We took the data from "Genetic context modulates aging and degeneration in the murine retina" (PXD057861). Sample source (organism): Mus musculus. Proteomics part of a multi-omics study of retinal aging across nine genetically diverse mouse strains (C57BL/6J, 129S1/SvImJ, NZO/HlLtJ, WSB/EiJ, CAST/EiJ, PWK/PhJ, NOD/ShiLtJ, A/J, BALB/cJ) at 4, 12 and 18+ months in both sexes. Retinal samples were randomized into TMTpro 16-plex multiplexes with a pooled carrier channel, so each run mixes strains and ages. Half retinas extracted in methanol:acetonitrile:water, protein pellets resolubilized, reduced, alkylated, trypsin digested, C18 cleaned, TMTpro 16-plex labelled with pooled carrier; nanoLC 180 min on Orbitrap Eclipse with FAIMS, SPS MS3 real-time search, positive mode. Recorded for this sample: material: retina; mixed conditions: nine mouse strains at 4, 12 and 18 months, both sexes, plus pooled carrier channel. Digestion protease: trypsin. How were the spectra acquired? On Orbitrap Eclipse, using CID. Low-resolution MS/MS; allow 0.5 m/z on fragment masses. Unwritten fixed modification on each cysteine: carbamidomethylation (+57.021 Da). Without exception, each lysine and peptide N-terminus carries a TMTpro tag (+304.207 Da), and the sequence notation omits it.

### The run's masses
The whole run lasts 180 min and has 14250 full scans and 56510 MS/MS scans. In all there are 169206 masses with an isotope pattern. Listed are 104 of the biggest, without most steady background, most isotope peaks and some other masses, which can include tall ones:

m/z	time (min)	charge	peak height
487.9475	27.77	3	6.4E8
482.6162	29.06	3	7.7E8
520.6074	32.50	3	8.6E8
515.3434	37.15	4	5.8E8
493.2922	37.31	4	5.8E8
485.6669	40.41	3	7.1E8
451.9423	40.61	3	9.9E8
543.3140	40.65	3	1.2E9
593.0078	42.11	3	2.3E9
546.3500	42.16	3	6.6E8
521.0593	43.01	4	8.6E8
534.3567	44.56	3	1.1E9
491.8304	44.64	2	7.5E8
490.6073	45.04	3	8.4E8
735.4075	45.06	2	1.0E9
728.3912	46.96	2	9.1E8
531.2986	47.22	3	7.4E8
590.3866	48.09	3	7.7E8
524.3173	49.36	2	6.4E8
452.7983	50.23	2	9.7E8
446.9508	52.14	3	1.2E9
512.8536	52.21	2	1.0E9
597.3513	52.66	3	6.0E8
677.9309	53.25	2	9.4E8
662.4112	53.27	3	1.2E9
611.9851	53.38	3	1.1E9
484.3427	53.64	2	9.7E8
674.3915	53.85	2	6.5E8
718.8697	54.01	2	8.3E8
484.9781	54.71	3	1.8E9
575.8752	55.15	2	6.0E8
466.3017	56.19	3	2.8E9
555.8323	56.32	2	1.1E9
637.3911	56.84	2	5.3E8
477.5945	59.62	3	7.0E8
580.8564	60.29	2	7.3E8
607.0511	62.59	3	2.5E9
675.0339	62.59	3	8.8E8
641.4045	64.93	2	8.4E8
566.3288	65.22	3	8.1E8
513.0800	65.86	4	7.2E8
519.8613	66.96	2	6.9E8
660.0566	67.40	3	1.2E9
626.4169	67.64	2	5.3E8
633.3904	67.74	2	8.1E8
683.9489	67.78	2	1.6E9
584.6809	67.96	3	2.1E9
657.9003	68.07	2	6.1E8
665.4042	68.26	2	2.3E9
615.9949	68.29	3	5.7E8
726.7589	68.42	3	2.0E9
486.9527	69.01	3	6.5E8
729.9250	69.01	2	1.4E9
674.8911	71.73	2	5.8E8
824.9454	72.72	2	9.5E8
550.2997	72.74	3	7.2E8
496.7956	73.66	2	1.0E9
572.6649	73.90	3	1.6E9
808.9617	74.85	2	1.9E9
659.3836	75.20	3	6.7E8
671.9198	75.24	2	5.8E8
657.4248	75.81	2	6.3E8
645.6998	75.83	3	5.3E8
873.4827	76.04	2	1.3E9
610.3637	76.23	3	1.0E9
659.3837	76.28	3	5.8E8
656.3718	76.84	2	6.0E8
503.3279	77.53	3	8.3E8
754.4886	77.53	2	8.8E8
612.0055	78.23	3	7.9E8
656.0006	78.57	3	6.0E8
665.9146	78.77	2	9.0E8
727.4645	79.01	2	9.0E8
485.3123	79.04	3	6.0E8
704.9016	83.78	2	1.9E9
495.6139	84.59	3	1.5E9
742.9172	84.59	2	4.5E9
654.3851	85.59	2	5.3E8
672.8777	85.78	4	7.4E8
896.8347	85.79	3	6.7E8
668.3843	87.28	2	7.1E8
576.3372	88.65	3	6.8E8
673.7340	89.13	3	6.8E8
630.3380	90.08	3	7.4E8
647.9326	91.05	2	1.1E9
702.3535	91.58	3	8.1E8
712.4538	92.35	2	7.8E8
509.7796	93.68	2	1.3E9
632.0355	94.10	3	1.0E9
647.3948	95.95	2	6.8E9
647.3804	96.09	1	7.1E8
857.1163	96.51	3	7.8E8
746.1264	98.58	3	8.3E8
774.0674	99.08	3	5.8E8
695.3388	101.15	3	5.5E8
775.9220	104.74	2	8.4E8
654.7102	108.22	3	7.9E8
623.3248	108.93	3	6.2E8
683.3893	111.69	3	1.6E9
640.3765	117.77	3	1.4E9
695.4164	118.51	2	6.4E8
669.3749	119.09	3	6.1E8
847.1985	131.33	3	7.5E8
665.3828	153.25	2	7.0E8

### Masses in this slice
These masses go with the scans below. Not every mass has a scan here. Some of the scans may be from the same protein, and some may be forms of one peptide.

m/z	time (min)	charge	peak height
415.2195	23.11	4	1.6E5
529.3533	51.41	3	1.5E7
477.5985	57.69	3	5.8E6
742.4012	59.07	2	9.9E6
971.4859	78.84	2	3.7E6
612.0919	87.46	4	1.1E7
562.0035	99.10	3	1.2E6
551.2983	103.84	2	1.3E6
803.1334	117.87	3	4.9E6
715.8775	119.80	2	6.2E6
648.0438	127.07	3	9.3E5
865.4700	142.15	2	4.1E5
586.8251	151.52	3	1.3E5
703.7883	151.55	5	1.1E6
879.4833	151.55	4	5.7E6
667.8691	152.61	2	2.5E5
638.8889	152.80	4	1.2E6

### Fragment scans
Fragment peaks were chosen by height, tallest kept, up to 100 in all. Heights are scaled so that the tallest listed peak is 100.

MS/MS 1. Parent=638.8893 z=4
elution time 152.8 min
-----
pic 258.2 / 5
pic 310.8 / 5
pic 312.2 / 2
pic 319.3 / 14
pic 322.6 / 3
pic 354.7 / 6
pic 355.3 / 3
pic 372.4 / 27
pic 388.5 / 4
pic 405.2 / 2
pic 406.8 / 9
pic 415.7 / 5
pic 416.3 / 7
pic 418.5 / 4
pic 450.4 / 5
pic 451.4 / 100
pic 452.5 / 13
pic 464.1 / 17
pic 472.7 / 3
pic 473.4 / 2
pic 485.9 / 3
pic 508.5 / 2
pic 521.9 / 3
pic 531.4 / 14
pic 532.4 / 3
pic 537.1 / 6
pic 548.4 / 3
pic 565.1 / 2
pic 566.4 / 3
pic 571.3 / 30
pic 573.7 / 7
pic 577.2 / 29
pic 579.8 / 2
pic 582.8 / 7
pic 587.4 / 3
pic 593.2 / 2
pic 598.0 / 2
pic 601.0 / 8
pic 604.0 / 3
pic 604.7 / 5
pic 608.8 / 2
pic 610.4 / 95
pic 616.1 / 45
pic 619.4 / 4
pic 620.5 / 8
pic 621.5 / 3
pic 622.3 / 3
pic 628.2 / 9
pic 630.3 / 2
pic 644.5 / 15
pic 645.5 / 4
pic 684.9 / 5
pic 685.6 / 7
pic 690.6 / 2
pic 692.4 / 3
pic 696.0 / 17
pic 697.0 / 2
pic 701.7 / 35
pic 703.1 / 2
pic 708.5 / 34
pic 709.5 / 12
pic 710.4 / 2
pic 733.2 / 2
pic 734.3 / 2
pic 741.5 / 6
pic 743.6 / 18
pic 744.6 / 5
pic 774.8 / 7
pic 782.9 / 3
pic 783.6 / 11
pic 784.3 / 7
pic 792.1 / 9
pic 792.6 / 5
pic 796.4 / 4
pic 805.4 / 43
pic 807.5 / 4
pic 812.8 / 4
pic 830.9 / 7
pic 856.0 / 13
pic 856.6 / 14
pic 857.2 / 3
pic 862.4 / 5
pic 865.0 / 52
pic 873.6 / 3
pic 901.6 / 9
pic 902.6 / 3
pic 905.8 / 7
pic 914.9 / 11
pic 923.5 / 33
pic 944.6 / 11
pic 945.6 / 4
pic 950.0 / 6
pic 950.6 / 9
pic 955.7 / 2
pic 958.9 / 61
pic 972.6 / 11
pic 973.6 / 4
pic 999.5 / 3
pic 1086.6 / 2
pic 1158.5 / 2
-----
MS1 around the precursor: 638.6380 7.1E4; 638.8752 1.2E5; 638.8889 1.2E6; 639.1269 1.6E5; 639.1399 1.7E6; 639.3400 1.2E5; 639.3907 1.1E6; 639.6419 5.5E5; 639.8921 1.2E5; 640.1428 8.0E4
Interpretation: LLIVSNPVDILTYVAWK (confidence 99%)
Assignments: y1 at 451.4, b15++ at 958.9, y11++ at 805.4, y3 at 708.5, b14++ at 923.5, b8++ at 571.3, b4++ at 372.4, b4 at 743.6, b3 at 644.5, y2++ at 319.3, b2 at 531.4, y1 iso1 at 452.5, y3 iso1 at 709.5, b6 at 944.6, b12++ at 792.1, b11++ at 741.5, b4 iso1 at 744.6, b10++ at 684.9, y4 at 807.5, b6 iso1 at 945.6, b3 iso1 at 645.5, b1 at 418.5, b2 iso1 at 532.4

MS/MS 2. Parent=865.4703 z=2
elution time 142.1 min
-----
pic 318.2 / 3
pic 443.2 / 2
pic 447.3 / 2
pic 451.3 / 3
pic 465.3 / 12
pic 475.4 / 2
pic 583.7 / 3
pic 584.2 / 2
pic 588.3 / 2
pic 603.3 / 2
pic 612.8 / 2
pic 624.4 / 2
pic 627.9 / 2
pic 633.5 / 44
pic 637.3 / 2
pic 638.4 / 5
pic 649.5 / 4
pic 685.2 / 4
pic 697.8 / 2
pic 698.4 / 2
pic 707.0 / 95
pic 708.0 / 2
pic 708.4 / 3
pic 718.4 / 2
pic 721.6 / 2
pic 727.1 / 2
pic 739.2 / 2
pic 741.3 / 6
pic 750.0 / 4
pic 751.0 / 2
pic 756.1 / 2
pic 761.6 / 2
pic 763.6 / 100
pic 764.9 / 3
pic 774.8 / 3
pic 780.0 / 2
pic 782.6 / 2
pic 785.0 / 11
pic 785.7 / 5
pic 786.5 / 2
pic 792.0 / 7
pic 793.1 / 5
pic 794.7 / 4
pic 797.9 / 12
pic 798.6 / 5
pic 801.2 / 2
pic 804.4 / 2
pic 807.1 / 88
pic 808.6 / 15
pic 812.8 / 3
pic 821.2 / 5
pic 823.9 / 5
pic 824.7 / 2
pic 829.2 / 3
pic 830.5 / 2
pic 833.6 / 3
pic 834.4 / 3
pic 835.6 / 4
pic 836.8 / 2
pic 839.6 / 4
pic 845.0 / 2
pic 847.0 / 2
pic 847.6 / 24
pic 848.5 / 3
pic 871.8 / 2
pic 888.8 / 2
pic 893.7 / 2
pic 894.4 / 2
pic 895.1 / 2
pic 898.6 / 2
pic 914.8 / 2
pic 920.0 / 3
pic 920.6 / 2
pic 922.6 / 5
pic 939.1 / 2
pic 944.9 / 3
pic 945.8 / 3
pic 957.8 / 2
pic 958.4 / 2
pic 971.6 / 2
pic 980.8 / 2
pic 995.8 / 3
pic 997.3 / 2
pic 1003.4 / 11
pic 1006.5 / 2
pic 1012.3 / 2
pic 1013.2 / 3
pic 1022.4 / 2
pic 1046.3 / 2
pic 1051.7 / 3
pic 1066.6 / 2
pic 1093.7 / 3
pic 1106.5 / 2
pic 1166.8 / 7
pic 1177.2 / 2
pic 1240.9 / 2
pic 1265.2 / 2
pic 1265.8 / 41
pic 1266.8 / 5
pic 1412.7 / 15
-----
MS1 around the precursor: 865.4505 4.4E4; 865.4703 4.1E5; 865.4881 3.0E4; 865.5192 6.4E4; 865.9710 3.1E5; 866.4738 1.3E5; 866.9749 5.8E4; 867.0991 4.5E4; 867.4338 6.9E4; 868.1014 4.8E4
Interpretation: GLYGINEDVFLSV (confidence 90%)
Assignments: b9 at 1265.8, b10 at 1412.7, b5 or y7 at 808.6, y4 at 465.3, b8 at 1166.8, b3 at 638.4, b9 iso1 at 1266.8, b7 at 1051.7, y3 at 318.2, b2 at 475.4

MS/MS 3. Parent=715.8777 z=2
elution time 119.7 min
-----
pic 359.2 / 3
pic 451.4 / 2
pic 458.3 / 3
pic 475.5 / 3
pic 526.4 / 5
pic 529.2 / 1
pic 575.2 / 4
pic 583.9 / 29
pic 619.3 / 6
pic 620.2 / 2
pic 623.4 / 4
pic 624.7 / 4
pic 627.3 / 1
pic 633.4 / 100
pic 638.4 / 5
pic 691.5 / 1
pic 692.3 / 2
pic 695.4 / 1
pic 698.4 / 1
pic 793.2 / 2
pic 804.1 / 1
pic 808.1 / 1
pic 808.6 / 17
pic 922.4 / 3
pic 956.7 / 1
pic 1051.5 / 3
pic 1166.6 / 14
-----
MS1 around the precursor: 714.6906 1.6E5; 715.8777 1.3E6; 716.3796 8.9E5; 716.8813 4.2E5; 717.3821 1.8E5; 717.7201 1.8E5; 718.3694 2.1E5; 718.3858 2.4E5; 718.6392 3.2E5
Against scan 2, the neutral mass is about 299.19 Da lighter. The peaks in common include that scan's b2, b3 and b8.
Interpretation: GLYGINEDVF (confidence 99%)
Assignments: b5 at 808.6, b8 at 1166.6, b3 at 638.4, y5 at 623.4, b2 at 475.5, b2-NH3 at 458.3, b6 at 922.4

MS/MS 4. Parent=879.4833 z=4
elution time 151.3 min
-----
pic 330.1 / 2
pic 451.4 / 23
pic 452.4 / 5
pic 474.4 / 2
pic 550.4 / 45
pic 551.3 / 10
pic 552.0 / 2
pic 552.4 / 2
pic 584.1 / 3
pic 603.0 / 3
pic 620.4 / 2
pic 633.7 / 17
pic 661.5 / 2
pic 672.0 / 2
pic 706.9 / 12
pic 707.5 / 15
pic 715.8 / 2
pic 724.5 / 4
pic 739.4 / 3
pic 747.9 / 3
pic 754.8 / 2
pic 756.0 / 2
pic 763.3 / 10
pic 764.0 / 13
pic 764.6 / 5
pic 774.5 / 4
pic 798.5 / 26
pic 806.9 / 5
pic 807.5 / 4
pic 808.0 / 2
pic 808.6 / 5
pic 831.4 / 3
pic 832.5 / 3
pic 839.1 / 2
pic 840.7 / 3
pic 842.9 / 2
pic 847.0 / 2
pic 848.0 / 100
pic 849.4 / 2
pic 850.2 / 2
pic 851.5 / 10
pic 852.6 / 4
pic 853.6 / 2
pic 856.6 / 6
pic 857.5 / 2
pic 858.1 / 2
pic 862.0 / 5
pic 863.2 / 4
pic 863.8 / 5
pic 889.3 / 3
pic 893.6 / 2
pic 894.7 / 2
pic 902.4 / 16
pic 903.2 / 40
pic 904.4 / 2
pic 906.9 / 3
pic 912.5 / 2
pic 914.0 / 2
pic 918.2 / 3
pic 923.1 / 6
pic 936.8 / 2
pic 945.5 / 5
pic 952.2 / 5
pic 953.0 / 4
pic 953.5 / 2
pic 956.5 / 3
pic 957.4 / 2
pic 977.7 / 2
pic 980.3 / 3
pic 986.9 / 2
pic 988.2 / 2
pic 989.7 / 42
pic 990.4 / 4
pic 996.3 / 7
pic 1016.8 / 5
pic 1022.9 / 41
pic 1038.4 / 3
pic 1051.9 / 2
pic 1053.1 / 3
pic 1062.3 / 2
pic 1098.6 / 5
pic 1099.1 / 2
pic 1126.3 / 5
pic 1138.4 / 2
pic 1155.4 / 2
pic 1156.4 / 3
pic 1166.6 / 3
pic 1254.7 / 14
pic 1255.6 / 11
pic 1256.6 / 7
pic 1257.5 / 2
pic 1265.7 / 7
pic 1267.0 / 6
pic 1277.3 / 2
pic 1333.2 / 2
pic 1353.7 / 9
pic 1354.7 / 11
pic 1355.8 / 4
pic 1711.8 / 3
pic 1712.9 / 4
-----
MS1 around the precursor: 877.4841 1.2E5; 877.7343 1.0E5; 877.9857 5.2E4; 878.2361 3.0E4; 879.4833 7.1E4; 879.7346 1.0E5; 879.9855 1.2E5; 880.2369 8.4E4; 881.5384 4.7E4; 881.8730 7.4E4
Interpretation: GLYGINEDVFLSVPCILGQNGISDVVK (confidence 90%)
Assignments: y2 at 550.4, y1 at 451.4, y14++ at 902.4, b10++ at 706.9, y22++ at 1354.7, y2 iso1 at 551.3, y5 at 851.5, b9 at 1265.7, b13++ at 856.6, b5 at 808.6, y4 at 764.6, y15++ at 952.2, y1 iso1 at 452.4, y5 iso1 at 852.6, b8 at 1166.6

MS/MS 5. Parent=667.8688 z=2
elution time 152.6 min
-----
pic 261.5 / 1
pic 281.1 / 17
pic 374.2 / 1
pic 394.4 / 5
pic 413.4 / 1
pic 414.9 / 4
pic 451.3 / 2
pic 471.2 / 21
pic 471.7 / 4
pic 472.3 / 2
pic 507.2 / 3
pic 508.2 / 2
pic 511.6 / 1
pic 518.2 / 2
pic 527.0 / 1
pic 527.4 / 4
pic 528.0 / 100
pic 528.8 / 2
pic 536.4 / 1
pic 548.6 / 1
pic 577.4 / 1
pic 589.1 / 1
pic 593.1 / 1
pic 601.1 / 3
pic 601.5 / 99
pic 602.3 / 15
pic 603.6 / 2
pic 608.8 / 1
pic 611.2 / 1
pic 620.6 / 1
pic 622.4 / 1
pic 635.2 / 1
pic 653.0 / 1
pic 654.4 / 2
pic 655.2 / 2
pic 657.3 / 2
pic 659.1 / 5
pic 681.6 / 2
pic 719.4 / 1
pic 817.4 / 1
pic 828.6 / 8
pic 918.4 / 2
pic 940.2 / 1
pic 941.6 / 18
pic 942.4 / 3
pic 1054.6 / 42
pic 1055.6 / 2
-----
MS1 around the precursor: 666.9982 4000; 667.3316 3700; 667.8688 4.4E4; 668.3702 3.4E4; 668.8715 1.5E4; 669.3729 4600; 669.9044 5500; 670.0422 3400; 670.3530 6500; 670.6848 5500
Interpretation: NVYFLLFD (confidence 99%)
Assignments: b6 at 1054.6, b5 at 941.6, y2 at 281.1, b4 at 828.6, prec-H2O++ at 659.1, y3 at 394.4, y4 at 507.2, b5 iso1 at 942.4, b3 at 681.6, y5 at 654.4, b2 at 518.2, b6 iso1 at 1055.6

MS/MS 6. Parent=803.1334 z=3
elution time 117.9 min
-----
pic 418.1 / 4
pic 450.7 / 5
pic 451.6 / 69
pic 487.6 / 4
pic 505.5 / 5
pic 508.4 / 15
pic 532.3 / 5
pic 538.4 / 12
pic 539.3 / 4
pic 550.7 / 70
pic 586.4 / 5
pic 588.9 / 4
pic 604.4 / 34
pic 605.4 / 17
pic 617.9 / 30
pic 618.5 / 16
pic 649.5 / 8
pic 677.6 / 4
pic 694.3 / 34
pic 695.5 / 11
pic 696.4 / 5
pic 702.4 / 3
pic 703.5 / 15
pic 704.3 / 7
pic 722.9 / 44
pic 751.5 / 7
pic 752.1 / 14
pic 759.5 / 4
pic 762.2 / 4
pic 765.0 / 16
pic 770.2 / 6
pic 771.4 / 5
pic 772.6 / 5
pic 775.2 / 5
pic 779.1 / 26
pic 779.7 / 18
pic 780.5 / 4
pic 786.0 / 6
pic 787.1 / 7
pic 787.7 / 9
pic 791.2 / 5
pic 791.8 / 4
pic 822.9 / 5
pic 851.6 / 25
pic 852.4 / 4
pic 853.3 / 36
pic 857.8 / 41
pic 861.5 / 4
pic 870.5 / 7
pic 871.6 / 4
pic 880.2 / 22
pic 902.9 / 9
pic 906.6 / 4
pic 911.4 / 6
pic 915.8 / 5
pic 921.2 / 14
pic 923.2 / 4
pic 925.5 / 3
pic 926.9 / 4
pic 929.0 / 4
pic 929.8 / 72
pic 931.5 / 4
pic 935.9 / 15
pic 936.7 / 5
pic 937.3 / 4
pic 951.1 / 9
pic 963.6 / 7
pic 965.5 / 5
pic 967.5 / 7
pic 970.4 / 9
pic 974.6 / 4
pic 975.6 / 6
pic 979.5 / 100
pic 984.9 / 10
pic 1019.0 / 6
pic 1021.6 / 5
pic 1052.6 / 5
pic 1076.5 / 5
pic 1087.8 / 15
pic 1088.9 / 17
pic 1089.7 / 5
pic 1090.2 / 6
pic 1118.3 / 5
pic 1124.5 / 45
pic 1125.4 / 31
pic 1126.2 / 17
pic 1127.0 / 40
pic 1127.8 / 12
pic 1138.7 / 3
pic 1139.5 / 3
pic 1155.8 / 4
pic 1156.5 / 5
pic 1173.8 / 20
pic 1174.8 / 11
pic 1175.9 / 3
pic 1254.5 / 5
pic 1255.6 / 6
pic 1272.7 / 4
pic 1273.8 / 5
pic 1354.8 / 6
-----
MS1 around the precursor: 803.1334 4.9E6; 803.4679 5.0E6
Against scan 4, the neutral mass is about 1107.53 Da lighter. Recurring here: scan 4's y1, y2 and y5.
Interpretation: LSVPCILGQNGISDVVK (confidence 99%)
Assignments: b16++ at 979.5, b15++ at 929.8, y2 at 550.7, y1 at 451.6, b11++ at 722.9, b3 at 604.4, b10++ at 694.3, b12++ at 779.1, y5 at 851.6, b14++ at 880.2, b3 iso1 at 605.4, b7 at 1087.8, y14++ at 902.9, b16-H2O++ at 970.4, y3 at 649.5, b2 at 505.5, b5 at 861.5

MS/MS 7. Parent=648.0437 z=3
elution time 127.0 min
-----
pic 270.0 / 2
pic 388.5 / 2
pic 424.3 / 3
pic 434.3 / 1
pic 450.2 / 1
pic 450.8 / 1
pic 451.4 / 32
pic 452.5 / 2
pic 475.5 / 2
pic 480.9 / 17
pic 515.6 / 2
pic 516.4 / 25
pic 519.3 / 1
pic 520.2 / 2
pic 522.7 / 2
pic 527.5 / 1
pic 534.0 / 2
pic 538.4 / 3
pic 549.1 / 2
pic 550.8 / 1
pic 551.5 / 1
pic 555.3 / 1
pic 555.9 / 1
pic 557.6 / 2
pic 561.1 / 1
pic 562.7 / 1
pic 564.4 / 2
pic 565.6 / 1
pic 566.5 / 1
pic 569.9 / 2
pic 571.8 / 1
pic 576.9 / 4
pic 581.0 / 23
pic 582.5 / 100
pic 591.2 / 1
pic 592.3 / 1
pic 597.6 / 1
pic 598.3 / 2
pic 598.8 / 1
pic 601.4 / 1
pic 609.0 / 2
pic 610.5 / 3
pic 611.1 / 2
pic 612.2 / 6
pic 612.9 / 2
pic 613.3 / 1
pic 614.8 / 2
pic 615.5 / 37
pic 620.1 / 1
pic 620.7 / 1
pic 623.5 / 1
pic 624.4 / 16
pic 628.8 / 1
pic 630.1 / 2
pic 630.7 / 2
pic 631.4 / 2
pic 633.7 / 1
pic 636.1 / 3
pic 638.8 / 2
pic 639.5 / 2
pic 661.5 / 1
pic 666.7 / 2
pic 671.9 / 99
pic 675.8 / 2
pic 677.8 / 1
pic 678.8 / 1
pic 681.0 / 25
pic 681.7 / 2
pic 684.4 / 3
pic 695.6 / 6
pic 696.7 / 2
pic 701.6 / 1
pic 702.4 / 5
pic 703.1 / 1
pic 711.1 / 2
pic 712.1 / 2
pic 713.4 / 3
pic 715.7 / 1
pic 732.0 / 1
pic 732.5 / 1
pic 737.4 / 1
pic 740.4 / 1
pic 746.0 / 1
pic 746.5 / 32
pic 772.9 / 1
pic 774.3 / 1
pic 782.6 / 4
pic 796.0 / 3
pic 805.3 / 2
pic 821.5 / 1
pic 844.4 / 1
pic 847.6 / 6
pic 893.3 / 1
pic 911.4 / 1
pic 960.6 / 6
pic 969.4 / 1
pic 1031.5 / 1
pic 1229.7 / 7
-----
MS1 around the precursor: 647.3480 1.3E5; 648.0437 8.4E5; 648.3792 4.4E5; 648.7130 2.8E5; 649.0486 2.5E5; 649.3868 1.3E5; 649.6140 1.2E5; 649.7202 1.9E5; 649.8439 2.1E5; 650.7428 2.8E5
Interpretation: GLSVADLAESIMK (confidence 99%)
Assignments: y2 at 582.5, b11-H2O++ at 671.9, b10-H2O++ at 615.5, b12++ at 746.5, y1 at 451.4, b8++ at 516.4, b11++ at 681.0, b9++ at 581.0, b7++ at 480.9, b10++ at 624.4, b10-H2O at 1229.7, b6 at 847.6, b7 at 960.6, y3 at 695.6, y4 at 782.6, b6++ at 424.3, b2 at 475.5, y1 iso1 at 452.5, y3 iso1 at 696.7

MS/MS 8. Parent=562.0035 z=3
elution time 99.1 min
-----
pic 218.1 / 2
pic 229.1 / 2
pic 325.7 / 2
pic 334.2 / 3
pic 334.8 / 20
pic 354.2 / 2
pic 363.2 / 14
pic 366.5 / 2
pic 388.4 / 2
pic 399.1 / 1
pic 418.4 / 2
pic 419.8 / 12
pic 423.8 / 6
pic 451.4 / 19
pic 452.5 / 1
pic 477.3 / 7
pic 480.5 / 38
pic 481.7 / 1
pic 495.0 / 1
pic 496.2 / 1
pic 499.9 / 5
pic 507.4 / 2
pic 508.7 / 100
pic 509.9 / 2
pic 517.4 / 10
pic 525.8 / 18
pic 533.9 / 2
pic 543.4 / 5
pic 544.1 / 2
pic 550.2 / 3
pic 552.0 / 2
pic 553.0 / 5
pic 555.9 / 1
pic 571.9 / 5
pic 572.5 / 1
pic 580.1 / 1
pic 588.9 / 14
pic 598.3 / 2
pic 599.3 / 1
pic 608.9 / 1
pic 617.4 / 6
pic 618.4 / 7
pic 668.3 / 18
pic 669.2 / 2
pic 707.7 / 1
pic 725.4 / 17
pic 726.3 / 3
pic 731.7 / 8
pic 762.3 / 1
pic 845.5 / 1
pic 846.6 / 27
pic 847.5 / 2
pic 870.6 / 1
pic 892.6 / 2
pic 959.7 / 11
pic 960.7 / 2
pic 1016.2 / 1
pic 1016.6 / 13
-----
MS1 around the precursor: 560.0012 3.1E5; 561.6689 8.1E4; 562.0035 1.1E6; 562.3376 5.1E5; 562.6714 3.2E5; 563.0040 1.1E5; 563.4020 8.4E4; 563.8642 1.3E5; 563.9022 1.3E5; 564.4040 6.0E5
Interpretation: ITVLDLGCGK (confidence 99%)
Assignments: b7++ at 508.7, b6++ at 480.5, b5 at 846.6, y3++ at 334.8, y1 at 451.4, y3 at 668.3, y4 at 725.4, y4++ at 363.2, b8++ at 588.9, b7 at 1016.6, y5++ at 419.8, b6 at 959.7, b4 at 731.7, y6++ at 477.3, b3 at 618.4, b5++ at 423.8, b9++ at 617.4, b7-H2O++ at 499.9, y4 iso1 at 726.3, b5 iso1 at 847.5, y3 iso1 at 669.2, b6 iso1 at 960.7, y1 iso1 at 452.5

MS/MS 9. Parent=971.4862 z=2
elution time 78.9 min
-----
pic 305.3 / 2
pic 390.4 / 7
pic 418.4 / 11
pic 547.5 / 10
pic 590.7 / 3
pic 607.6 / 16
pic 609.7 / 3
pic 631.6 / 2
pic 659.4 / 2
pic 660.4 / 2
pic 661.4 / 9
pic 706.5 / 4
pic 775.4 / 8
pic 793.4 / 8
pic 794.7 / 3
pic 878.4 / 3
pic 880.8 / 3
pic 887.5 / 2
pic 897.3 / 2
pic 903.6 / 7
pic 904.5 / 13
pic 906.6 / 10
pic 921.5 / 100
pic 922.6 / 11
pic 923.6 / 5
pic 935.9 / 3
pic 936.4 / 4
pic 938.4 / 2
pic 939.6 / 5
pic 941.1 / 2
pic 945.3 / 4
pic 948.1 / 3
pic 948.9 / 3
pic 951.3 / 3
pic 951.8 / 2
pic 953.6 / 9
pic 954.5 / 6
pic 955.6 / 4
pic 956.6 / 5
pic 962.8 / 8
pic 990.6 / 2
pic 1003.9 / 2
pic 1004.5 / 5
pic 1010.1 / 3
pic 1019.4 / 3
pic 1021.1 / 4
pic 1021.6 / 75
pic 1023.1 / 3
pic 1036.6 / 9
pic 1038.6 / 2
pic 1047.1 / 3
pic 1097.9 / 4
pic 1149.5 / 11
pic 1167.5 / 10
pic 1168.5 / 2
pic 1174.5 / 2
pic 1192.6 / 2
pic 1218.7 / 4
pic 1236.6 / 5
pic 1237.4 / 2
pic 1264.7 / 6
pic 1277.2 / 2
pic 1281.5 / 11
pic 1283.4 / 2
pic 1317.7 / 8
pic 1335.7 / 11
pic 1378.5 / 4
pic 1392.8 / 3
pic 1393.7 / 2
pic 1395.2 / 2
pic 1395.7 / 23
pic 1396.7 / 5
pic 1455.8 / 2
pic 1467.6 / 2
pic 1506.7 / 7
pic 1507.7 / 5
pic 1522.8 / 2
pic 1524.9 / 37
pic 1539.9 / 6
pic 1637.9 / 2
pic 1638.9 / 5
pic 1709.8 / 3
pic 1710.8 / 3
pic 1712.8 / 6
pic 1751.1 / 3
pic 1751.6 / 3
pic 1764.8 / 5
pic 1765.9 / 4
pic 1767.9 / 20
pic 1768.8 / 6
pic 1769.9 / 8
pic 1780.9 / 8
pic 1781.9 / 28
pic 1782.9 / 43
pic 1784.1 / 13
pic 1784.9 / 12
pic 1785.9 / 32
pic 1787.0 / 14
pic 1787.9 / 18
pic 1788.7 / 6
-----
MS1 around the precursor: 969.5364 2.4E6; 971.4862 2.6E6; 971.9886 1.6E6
Interpretation: IENNMDQSVGFVER (confidence 99%)
Assignments: y8 at 921.5, b6 at 1021.6, y13 at 1524.9, y12 at 1395.7, b13 at 1767.9, y5 at 607.6, y8-NH3 at 904.5, b7 at 1149.5, b1 at 418.4, y11 at 1281.5, b9 at 1335.7, y8 iso1 at 922.6, b2 at 547.5, b5 at 906.6, y10 at 1167.5, b3 at 661.4, y9 at 1036.6, y7 at 793.4, b9-H2O at 1317.7, a1 at 390.4, y13-H2O at 1506.7, y8-H2O at 903.6, y11-NH3 at 1264.7, b11 at 1539.9, b13 iso1 at 1768.8, b12 at 1638.9, b8 at 1236.6, y12 iso1 at 1396.7, b6-NH3 at 1004.5, b8-H2O at 1218.7, y6 at 706.5, b10 at 1392.8, a5 at 878.4, y10 iso1 at 1168.5, b10 iso1 at 1393.7, b11-NH3 at 1522.8

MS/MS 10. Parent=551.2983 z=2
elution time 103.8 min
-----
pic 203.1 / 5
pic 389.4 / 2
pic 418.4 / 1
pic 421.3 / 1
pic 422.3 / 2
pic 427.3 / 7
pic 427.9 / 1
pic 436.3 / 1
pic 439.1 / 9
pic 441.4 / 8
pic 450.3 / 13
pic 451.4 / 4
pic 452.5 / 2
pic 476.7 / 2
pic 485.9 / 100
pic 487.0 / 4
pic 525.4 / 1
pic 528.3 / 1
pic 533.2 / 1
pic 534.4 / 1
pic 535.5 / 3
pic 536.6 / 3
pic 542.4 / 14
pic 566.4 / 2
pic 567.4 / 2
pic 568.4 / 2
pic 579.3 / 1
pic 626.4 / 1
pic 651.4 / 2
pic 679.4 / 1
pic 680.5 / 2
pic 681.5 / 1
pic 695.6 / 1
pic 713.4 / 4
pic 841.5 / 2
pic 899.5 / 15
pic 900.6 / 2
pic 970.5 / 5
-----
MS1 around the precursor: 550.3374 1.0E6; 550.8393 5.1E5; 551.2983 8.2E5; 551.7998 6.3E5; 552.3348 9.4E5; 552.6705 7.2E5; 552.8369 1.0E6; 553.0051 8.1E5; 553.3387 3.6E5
Interpretation: GYTSWAI (confidence 99%)
Assignments: b5 at 899.5, prec-H2O++ at 542.4, b6 at 970.5, y2 at 203.1, b4 at 713.4, b5 iso1 at 900.6

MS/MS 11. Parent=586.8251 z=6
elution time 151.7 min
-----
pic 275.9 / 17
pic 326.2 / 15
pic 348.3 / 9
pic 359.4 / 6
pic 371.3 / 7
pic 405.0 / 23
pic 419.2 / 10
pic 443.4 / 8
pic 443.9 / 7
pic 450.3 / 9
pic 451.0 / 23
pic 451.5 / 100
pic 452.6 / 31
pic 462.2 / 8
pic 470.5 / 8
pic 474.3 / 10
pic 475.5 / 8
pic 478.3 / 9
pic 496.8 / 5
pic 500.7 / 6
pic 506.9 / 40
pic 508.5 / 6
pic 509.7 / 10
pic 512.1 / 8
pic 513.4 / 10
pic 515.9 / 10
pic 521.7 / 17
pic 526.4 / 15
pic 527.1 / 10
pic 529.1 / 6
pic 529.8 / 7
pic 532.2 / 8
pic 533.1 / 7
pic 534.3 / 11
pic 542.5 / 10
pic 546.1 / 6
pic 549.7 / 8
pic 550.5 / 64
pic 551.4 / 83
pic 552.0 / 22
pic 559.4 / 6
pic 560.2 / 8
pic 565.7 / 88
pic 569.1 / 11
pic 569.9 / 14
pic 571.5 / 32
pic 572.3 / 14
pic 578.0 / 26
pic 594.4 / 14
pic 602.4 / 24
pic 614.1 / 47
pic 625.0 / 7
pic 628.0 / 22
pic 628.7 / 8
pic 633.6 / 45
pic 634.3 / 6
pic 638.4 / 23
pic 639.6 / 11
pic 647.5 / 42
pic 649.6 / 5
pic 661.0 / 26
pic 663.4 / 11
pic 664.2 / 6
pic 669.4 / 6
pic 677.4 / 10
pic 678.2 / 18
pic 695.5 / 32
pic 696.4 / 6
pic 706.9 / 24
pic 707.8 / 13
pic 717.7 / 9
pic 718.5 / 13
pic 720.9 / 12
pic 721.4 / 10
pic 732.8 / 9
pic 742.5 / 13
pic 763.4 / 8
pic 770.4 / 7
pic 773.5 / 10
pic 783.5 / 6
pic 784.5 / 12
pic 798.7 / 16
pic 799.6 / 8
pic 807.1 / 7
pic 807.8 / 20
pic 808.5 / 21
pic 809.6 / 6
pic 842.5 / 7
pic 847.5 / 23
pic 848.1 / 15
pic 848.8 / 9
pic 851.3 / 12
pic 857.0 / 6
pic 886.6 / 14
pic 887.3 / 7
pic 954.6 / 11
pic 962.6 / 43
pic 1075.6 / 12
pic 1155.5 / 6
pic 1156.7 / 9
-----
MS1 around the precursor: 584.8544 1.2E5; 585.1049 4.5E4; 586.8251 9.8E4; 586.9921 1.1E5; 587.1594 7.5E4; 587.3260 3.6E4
Interpretation: GLYGINEDVFLSVPCILGQNGISDVVK as its M+1 isotope (confidence 90%)
Assignments: y1 at 451.5, y2 at 550.5, b9++ at 633.6, b4 at 695.5, y1 iso1 at 452.6, y10++ at 661.0, b3 at 638.4, b5 at 808.5, y2++ at 275.9, b4-H2O at 677.4, y11++ at 717.7, b2 at 475.5, b5 iso1 at 809.6, b4 iso1 at 696.4, y3 at 649.6

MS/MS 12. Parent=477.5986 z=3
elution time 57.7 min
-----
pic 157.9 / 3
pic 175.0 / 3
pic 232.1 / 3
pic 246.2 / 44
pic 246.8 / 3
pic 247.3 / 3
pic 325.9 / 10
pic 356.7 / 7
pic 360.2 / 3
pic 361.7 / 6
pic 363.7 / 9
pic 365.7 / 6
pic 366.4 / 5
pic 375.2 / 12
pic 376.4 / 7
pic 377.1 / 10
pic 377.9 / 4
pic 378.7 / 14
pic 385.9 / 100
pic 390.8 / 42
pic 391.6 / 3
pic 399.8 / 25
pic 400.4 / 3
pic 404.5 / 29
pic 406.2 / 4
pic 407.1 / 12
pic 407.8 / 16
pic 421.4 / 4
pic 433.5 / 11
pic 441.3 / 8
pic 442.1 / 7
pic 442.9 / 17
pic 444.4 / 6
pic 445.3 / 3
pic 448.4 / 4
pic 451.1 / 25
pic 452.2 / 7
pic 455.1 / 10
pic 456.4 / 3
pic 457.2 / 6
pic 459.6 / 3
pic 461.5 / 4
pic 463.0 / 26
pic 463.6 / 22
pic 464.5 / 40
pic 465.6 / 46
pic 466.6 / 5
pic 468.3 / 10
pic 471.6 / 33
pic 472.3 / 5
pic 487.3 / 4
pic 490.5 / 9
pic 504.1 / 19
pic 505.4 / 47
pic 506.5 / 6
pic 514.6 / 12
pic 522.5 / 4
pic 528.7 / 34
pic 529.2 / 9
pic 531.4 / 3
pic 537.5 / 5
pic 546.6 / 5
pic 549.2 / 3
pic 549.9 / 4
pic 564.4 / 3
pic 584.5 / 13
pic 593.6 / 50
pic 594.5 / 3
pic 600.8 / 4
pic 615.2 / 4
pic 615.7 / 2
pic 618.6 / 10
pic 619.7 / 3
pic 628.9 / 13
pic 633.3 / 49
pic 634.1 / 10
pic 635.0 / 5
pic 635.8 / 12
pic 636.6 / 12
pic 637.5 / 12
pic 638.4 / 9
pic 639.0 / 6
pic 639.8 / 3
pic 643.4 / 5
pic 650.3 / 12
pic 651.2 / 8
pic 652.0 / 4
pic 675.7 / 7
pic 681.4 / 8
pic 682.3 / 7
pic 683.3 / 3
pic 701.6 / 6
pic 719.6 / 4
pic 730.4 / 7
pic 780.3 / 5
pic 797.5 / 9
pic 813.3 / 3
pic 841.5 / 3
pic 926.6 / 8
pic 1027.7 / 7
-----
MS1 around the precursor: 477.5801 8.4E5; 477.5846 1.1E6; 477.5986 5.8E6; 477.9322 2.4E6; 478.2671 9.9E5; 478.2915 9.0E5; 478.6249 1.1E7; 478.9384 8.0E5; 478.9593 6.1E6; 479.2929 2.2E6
Interpretation: VTLT[-18.0106]PEEEAR (confidence 90%)
Assignments: b8++ at 593.6, y5 at 633.3, b2 at 505.4, y2 at 246.2, b5-H2O++ at 390.8, b6++ at 464.5, b7++ at 528.7, prec-H2O+++ at 471.6, b1 at 404.5, b5++ at 399.8, y4 at 504.1, b8-H2O++ at 584.5, b9++ at 628.9, y9++ at 514.6, y7++ at 407.1, y3 at 375.2, y5 iso1 at 634.1, b3 at 618.6, y8 at 926.6, y6 at 730.4, b2 iso1 at 506.5, b4 at 701.6, y7 at 813.3, b3 iso1 at 619.7

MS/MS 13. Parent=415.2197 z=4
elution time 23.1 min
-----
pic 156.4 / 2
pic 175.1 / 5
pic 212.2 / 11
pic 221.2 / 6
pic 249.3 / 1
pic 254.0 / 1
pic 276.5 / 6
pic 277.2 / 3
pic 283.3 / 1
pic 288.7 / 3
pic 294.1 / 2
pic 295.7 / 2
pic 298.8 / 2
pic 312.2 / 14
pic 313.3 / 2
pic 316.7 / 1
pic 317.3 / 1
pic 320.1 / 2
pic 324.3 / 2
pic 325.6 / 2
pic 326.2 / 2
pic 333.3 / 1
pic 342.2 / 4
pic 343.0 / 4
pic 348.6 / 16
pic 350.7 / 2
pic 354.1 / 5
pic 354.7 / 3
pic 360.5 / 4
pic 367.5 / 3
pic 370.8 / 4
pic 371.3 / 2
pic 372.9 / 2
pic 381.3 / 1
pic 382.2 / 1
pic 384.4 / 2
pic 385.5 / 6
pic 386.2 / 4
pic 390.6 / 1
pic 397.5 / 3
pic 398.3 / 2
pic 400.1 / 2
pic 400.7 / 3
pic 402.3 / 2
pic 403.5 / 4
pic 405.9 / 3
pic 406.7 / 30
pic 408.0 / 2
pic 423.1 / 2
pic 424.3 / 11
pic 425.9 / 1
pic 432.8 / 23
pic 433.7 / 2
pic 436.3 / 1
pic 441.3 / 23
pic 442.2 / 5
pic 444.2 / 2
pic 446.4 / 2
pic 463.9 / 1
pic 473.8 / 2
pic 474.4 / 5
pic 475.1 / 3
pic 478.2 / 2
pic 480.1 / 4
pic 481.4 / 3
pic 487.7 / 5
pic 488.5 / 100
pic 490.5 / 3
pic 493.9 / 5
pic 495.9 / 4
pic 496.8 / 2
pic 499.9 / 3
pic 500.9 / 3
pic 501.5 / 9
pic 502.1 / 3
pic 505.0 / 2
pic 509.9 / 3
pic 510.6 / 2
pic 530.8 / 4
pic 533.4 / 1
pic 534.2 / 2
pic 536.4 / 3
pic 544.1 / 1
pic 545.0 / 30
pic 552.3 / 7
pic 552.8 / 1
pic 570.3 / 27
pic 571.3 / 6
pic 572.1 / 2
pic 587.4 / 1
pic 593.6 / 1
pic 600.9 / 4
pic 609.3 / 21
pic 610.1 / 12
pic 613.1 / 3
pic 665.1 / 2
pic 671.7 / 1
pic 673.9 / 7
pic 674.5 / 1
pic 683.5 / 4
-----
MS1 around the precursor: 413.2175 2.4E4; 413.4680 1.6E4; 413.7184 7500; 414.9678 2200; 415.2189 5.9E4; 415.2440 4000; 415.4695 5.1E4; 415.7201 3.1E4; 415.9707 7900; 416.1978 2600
Interpretation: EREQQIEEHR (confidence 99%)
Assignments: b5++ at 488.5, b6++ at 545.0, y4 at 570.3, y3 at 441.3, b7++ at 609.3, y2 at 312.2, b4++ or y3-NH3 at 424.3, y4 iso1 at 571.3, y1 at 175.1, y3 iso1 at 442.2, y5 at 683.5

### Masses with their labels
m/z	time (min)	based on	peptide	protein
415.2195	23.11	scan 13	EREQQIEEHR	Dbn1
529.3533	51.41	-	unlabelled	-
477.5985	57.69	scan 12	VTLT[-18.0106]PEEEAR	Ldha
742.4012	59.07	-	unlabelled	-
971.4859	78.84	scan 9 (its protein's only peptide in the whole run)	IENNMDQSVGFVER	Stx3 (or a close relative) (rests on one peptide)
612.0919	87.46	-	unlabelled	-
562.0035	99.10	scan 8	ITVLDLGCGK	Rnmt
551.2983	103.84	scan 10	GYTSWAI	Ldha (or a close relative)
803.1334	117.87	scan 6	LSVPCILGQNGISDVVK	Ldha
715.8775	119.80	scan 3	GLYGINEDVF	Ldha
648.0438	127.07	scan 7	GLSVADLAESIMK	Ldha
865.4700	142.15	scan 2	GLYGINEDVFLSV	Ldha
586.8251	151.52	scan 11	GLYGINEDVFLSVPCILGQNGISDVVK as its M+1 isotope	Ldha
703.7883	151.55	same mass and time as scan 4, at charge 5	GLYGINEDVFLSVPCILGQNGISDVVK	Ldha
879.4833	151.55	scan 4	GLYGINEDVFLSVPCILGQNGISDVVK	Ldha
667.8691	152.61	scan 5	NVYFLLFD	Macroh2a2
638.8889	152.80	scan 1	LLIVSNPVDILTYVAWK	Ldha

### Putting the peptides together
- Scans 1, 2, 3, 4, 6, 7, 10, 11 and 12: 8 peptides of L-lactate dehydrogenase A chain (Ldha, P06151). These scans cover residues 133-149, 246-265 and 279-315 of its 332 residues. 1 of the peptides could also come from a close relative.